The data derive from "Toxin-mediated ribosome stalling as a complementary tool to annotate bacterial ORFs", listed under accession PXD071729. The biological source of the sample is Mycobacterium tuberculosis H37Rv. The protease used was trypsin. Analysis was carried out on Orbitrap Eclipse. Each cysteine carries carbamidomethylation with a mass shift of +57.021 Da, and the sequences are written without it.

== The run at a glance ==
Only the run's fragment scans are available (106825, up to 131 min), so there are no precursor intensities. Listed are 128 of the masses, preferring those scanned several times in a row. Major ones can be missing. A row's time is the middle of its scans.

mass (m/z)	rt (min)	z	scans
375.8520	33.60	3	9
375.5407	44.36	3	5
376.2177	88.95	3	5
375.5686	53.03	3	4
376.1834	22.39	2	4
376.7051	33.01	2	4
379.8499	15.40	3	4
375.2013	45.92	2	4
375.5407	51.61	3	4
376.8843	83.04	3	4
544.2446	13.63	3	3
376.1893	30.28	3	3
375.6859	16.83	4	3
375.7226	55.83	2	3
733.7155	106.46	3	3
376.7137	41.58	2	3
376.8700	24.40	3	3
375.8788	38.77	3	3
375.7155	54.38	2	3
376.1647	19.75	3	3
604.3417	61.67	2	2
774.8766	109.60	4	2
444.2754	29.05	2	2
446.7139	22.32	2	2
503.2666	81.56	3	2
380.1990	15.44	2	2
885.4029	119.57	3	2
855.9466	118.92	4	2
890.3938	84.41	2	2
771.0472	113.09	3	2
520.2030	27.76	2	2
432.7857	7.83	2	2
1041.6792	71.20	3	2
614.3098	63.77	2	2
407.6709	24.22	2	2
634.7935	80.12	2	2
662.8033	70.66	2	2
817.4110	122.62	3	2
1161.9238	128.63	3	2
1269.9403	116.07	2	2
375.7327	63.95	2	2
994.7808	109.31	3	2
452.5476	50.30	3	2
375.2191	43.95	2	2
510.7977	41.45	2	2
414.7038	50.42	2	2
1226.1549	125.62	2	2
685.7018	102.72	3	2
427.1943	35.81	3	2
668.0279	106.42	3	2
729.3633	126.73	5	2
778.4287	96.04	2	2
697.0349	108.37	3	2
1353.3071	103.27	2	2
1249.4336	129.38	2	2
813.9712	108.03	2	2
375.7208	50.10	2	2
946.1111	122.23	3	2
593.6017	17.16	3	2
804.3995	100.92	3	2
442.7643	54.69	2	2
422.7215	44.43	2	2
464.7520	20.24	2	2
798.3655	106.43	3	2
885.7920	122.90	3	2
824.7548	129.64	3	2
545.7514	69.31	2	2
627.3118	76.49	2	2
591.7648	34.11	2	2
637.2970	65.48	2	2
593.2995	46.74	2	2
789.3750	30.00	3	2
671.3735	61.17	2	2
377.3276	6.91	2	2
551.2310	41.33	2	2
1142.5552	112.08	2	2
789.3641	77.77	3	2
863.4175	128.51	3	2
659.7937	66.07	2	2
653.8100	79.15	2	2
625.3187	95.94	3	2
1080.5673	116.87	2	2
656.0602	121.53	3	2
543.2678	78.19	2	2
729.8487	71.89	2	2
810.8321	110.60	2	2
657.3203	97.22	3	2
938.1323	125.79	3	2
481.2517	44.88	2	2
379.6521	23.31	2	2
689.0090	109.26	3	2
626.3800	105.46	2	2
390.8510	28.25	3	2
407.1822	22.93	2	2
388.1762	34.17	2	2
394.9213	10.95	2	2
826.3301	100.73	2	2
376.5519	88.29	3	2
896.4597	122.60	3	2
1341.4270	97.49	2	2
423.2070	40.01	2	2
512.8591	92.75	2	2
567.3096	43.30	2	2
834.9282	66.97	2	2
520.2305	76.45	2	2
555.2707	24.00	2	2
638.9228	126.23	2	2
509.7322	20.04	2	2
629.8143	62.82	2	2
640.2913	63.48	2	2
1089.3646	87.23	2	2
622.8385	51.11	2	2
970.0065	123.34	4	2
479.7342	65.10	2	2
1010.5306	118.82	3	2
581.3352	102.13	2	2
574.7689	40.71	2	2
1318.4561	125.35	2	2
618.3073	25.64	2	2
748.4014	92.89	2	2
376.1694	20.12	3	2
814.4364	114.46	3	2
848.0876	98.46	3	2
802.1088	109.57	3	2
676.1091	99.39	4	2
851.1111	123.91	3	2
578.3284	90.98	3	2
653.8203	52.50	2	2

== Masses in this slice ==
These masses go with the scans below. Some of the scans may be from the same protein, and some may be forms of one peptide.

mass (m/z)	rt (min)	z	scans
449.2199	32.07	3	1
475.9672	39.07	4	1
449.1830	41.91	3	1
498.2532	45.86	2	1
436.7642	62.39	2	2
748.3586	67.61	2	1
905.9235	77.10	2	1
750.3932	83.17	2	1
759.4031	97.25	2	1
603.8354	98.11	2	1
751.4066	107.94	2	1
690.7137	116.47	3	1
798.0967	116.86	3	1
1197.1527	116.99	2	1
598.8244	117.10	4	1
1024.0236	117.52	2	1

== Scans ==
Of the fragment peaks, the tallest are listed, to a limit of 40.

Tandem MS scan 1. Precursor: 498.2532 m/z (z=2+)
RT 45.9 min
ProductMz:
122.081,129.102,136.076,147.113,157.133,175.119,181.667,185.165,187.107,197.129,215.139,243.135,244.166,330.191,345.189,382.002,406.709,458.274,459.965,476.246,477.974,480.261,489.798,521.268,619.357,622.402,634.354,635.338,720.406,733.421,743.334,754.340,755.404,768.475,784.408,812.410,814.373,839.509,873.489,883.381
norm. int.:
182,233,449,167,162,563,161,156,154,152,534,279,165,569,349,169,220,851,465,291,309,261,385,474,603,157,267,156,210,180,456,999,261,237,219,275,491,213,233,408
Top hit: AGM[Oxidation]TPFVTR (0.90)
Peak identities: y1 175.119 | y5 619.357 | y6 720.406

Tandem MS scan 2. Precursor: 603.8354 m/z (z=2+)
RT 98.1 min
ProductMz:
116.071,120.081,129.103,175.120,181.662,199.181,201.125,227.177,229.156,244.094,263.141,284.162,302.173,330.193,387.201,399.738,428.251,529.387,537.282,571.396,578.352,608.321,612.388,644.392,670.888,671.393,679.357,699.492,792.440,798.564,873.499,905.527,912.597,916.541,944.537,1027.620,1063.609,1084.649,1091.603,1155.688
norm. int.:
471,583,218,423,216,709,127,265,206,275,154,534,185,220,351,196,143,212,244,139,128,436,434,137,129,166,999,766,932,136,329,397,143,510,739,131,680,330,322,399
Top hit: RVIFQATGAFP (0.90)
Peak identities: y1 116.071 | y2 263.141 | b5 644.392 | b8 873.499 | b9 944.537 | b10 1091.603 | b7-H2O^2 399.738 | b8-H2O^2 428.251 | a9 916.541 | a10 1063.609 | imm. F 120.081
Probable second peptide in the scan: STILLAASAFGR (2+, m/z 603.85): y1 175.120 | b3 302.173 | y5 537.282 | y6 608.321 | y7 679.357 | y8 792.440 | y9 905.527

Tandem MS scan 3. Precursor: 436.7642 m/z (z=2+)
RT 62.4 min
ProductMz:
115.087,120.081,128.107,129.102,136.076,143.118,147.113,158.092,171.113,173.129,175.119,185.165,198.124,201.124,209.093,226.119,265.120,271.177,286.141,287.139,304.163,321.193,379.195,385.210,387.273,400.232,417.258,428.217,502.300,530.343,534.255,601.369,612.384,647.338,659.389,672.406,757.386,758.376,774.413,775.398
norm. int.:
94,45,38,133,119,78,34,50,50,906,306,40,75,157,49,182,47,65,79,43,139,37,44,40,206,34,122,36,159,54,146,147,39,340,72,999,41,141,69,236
Top hit: TVAVDVLR (0.99)
Peak identities: y1 175.119 | y3 387.273 | y4 502.300 | y5 601.369 | y6 672.406 | b2 201.124 | y1-NH3 158.092 | y2-NH3 271.177 | a2 173.129 | int VA-CO 143.118 | int VA 171.113 | int AVD 286.141 | int VAVD 385.210
Probable second peptide in the scan: NKYEDEINKR (3+, m/z 436.89): y3 417.258 | y4 530.343 | y5 659.389 | y6 774.413

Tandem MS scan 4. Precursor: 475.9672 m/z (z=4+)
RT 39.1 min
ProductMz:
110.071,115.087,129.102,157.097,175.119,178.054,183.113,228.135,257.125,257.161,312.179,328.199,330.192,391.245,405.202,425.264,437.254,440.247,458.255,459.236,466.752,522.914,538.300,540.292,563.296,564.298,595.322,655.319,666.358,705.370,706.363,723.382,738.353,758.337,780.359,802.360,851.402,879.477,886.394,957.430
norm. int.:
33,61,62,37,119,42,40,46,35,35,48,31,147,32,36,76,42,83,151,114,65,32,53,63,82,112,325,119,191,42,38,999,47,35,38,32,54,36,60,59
Top hit: AAQIREEDDAM[Oxidation]DDLHR (0.90)
Peak identities: y1 175.119 | y2 312.179 | y3 425.264 | y4 540.292 | y5 655.319 | y6 802.360 | y6-CH4SO 738.353 | a2 115.087 | imm. H 110.071
Probable second peptide in the scan: AGVGAGTVYR (2+, m/z 475.76): b3 228.135 | y3 437.254 | y4 538.300 | y5 595.322 | y6 666.358 | y7 723.382 | y9 879.477

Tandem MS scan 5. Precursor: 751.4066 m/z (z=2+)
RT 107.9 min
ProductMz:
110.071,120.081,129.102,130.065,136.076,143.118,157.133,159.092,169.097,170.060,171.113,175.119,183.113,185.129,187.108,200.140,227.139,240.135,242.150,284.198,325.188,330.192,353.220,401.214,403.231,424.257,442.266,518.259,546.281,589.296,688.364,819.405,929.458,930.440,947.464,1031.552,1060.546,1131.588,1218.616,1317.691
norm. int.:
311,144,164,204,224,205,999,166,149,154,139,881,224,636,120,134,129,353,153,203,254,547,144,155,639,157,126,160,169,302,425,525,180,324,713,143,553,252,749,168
Top hit: AIVSAIQMVADIDR (0.99)
Peak identities: y1 175.119 | y3 403.231 | y4 518.259 | y5 589.296 | y6 688.364 | y7 819.405 | y8 947.464 | y9 1060.546 | y10 1131.588 | y11 1218.616 | y12 1317.691 | b2 185.129 | b3 284.198 | b5 442.266 | y8-H2O 929.458 | y8-NH3 930.440 | b4-H2O 353.220 | b5-H2O 424.257 | a2 157.133 | int VA-CO 143.118 | int VS-H2O 169.097 | int VA 171.113 | int VS 187.108 | int IQ 242.150

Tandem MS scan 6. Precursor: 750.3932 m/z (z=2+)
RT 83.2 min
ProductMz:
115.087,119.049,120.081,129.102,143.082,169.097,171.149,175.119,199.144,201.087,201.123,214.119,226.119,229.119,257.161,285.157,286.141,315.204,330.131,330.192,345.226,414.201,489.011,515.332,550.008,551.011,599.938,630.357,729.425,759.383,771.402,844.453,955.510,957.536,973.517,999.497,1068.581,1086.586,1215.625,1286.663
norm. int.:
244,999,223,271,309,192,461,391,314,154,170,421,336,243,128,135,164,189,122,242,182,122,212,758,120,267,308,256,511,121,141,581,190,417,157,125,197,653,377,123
Top hit: AAAAEELDVDGIAVR (0.99)
Peak identities: y1 175.119 | y3 345.226 | y5 515.332 | y6 630.357 | y7 729.425 | y8 844.453 | y9 957.536 | y10 1086.586 | y11 1215.625 | y12 1286.663 | b2 143.082 | b3 214.119 | b4 285.157 | b5 414.201 | y2-NH3 257.161 | y10-H2O 1068.581 | a2 115.087 | int AE 201.087 | int LD-CO 201.123 | int LD 229.119 | int DGI 286.141 | int AEE 330.131

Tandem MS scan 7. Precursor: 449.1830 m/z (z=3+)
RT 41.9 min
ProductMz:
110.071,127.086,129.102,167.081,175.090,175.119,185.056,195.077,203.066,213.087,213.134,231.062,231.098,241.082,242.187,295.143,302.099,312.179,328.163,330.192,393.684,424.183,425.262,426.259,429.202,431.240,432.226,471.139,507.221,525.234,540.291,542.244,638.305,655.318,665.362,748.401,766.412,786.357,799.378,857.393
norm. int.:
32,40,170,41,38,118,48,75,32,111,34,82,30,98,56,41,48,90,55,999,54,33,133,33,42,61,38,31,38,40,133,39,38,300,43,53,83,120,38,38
Against scan 4, the neutral mass is about 555.31 Da lighter. Recurring here: scan 4's y1, y2, y3, y4 and y5.
Top hit: EEDDAMDDLHR (0.99)
Peak identities: y1 175.119 | y2 312.179 | y3 425.262 | y3^2 213.134 | y4 540.291 | y5 655.318 | y5^2 328.163 | y6 786.357 | y6^2 393.684 | y7 857.393 | y7^2 429.202 | b2-H2O 241.082 | b4-H2O 471.139 | a2 231.098 | int DDA 302.099 | imm. H 110.071

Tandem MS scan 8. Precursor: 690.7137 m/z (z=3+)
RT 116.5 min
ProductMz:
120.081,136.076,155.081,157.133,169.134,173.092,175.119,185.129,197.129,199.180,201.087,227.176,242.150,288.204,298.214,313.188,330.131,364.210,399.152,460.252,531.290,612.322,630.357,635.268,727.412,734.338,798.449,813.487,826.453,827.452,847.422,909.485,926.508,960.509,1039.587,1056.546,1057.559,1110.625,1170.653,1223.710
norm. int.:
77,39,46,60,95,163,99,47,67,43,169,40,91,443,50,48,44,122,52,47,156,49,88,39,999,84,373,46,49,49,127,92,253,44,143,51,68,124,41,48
Top hit: AEESAFVLLALQAPVAGDLR (0.99)
Peak identities: y1 175.119 | y2 288.204 | y4 460.252 | y5 531.290 | y6 630.357 | y7 727.412 | y7^2 364.210 | y8 798.449 | y9 926.508 | y10 1039.587 | y11 1110.625 | y12 1223.710 | b2 201.087 | b3 330.131 | b6 635.268 | b7 734.338 | b8 847.422 | b9 960.509 | y9-NH3 909.485 | b4-H2O 399.152 | a2 173.092 | int LA-CO 157.133 | int PV-CO 169.134 | int LA 185.129 | int PV 197.129 | int LL-CO 199.180 | int LL 227.176 | int LQ 242.150 | int LLA 298.214 | int ALQ 313.188 | imm. F 120.081

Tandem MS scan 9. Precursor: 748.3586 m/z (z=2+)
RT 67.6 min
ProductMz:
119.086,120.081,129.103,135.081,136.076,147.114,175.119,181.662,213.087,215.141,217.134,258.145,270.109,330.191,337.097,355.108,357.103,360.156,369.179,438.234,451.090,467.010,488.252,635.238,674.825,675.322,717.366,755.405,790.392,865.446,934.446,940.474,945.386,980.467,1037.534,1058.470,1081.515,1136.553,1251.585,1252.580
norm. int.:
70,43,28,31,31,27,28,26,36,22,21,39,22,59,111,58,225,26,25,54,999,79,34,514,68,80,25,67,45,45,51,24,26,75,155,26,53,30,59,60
Top hit: FPDGVDGEQIYQK (0.99)
Peak identities: y1 147.114 | y3 438.234 | y7 865.446 | y8 980.467 | y10 1136.553 | y11 1251.585 | y12^2 674.825 | b3 360.156 | b9 945.386 | b10 1058.470 | y1-H2O 129.103 | y2-NH3 258.145 | a2 217.134 | imm. F 120.081 | imm. Y 136.076 | y12^2 13C 675.322 | y11 13C 1252.580

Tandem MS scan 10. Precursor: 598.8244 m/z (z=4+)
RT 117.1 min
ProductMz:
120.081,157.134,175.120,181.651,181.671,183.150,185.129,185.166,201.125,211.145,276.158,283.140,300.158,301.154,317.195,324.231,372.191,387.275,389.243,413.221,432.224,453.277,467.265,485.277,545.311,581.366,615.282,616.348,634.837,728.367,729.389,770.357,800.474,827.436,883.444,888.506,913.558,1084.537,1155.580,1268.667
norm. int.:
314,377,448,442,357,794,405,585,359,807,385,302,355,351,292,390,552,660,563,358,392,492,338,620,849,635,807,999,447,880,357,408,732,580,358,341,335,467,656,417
Top hit: ATQALLQADLVLAEQVISDHEK (0.99)
Peak identities: y2 276.158 | y3 413.221 | y5 615.282 | y6 728.367 | y7 827.436 | y9 1084.537 | y10 1155.580 | y11 1268.667 | y11^2 634.837 | b3 301.154 | b4 372.191 | b5 485.277 | b3-H2O 283.140 | b5-H2O 467.265 | int ADL 300.158

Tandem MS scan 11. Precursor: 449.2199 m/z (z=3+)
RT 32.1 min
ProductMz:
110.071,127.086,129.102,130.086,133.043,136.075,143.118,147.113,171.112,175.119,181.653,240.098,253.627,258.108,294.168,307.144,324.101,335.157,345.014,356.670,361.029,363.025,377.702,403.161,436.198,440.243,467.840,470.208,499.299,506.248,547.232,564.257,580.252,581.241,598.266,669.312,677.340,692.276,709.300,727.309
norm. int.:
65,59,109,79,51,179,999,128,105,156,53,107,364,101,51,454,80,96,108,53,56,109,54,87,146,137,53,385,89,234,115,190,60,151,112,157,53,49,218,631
Top hit: HRPDYLQTCR (0.99)
Peak identities: y1 175.119 | y3 436.198 | y4 564.257 | y5 677.340 | b2 294.168 | b4 506.248 | b4^2 253.627 | b5 669.312 | b5^2 335.157 | y4-NH3 547.232 | imm. H 110.071 | imm. C(cam) 133.043 | imm. Y 136.075

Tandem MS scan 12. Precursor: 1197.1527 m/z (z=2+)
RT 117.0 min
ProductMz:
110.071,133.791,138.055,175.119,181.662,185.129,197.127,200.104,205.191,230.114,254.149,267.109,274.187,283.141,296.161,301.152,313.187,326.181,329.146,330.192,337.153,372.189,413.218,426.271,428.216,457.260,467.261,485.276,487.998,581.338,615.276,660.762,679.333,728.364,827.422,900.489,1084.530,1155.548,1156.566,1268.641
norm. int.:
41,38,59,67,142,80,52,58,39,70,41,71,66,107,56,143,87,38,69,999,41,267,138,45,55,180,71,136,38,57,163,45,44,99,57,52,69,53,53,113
Top hit: ATQALLQADLVLAEQVISDHEK via the M+1 peak (0.90)
Peak identities: y3 413.218 | y5 615.276 | y6 728.364 | y7 827.422 | y9 1084.530 | y10 1155.548 | y11 1268.641 | b3 301.152 | b4 372.189 | b5 485.276 | b3-H2O 283.141 | b5-H2O 467.261 | b6-NH3 581.338 | int QAL 313.187 | int AEQ 329.146 | int QALL 426.271 | int LQAD 428.216 | imm. H 110.071

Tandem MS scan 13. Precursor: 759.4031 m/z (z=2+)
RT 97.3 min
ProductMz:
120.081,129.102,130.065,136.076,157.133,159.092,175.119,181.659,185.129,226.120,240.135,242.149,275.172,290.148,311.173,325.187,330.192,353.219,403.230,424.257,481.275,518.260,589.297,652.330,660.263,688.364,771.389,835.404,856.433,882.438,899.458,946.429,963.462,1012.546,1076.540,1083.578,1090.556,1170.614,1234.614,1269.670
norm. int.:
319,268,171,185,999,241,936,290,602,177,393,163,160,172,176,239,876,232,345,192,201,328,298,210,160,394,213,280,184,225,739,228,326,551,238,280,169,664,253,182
Relative to scan 5, this peptide measures about 15.99 Da heavier. Recurring here: scan 5's b2, y1, y3, y4, y5 and y6. Moved by the same mass: scan 5's y7 to 835.404, y8 to 963.462, y9 to 1076.540, y11 to 1234.614.
Top hit: AIVSAIQM[Oxidation]VADIDR (0.99)
Peak identities: y1 175.119 | y2 290.148 | y3 403.230 | y4 518.260 | y5 589.297 | y6 688.364 | y7 835.404 | y8 963.462 | y9 1076.540 | y11 1234.614 | b2 185.129 | y8-CH4SO 899.458 | y8-NH3 946.429 | y9-CH4SO 1012.546 | y10-CH4SO 1083.578 | y11-CH4SO 1170.614 | b4-H2O 353.219 | b5-H2O 424.257 | a2 157.133 | int IQ 242.149

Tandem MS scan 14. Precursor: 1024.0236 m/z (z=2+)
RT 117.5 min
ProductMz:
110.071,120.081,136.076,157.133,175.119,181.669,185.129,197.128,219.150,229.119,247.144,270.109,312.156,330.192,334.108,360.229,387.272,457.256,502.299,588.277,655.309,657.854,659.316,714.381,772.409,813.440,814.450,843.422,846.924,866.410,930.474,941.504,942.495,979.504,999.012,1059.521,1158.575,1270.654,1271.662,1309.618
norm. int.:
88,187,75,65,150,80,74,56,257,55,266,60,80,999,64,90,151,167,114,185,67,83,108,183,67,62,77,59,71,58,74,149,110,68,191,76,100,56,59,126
Top hit: unassigned

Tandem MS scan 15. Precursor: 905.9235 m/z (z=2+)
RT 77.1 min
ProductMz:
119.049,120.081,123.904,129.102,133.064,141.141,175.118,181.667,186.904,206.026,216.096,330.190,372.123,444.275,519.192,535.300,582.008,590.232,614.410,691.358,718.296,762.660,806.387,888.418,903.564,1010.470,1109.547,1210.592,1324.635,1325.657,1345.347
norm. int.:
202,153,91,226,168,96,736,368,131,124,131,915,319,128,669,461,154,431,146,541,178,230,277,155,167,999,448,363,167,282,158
Top hit: GVDSGANTVGFDCSGLVR (0.90)
Peak identities: y1 175.118 | y6 691.358 | y7 806.387 | y9 1010.470 | y10 1109.547 | y11 1210.592 | y12 1324.635 | a2 129.102 | imm. F 120.081

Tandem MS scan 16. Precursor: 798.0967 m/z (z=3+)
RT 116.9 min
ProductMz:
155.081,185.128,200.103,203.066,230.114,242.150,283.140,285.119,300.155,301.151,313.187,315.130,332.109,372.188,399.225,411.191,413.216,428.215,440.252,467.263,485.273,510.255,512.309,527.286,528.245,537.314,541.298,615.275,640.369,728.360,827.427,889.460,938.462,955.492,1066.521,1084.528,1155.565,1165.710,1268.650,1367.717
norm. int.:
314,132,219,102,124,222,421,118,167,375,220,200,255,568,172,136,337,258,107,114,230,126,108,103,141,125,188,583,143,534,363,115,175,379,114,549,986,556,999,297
The same neutral mass as scan 10, in a different charge state and at about the same time. Shared peaks include that scan's b5, y3, y5, y6, y7, y9, y10 and y11.
Top hit: ATQALLQADLVLAEQVISDHEK (0.99)
Peak identities: y3 413.216 | y4 528.245 | y5 615.275 | y6 728.360 | y7 827.427 | y8 955.492 | y9 1084.528 | y10 1155.565 | y11 1268.650 | y12 1367.717 | b3 301.151 | b4 372.188 | b5 485.273 | y8-NH3 938.462 | y9-H2O 1066.521 | y16-NH3^2 889.460 | b2-H2O 155.081 | b3-H2O 283.140 | b5-H2O 467.263 | int AL 185.128 | int QA 200.103 | int SD 203.066 | int TQ 230.114 | int LQ 242.150 | int ADL 300.155 | int QAL 313.187 | int QAD 315.130 | int ADLV 399.225 | int LQAD 428.215

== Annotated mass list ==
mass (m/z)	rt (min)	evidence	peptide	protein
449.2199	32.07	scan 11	HRPDYLQTCR	DNA ligase D polymerase domain-containing protein (O69697)
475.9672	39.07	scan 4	AAQIREEDDAM[Oxidation]DDLHR	phoU2
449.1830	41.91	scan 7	EEDDAMDDLHR	phoU2
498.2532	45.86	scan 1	AGM[Oxidation]TPFVTR	ripB
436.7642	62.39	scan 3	TVAVDVLR	DNA ligase D polymerase domain-containing protein (O69697)
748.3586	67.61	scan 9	FPDGVDGEQIYQK	DNA ligase D polymerase domain-containing protein (O69697)
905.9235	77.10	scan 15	GVDSGANTVGFDCSGLVR	ripB
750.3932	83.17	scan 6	AAAAEELDVDGIAVR	DNA ligase D polymerase domain-containing protein (O69697)
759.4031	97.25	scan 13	AIVSAIQM[Oxidation]VADIDR	phoU2
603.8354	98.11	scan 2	RVIFQATGAFP	phoU2
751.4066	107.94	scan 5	AIVSAIQMVADIDR	phoU2
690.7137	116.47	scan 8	AEESAFVLLALQAPVAGDLR	phoU2
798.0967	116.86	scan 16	ATQALLQADLVLAEQVISDHEK	phoU2
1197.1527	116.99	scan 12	ATQALLQADLVLAEQVISDHEK via the M+1 peak	phoU2
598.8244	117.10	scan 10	ATQALLQADLVLAEQVISDHEK	phoU2
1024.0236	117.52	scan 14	unassigned	-

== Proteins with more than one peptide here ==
- Scans 1 and 15: 2 peptides of Peptidoglycan endopeptidase RipB (ripB, P9WHU5). These scans cover residues 140-157 and 229-237 of its 241 residues.
- Scans 2, 4, 5, 7, 8, 10, 12, 13 and 16: 6 peptides of Phosphate-specific transport system accessory protein PhoU homolog 2 (phoU2, P9WI95). These scans cover residues 30-51, 59-92, 147-162 and 203-213 of its 213 residues.
- Scans 3, 6, 9 and 11: 4 peptides of DNA ligase D polymerase domain-containing protein (Rv3730c, O69697). These scans cover residues 2-16, 63-75, 80-89 and 153-160 of its 346 residues.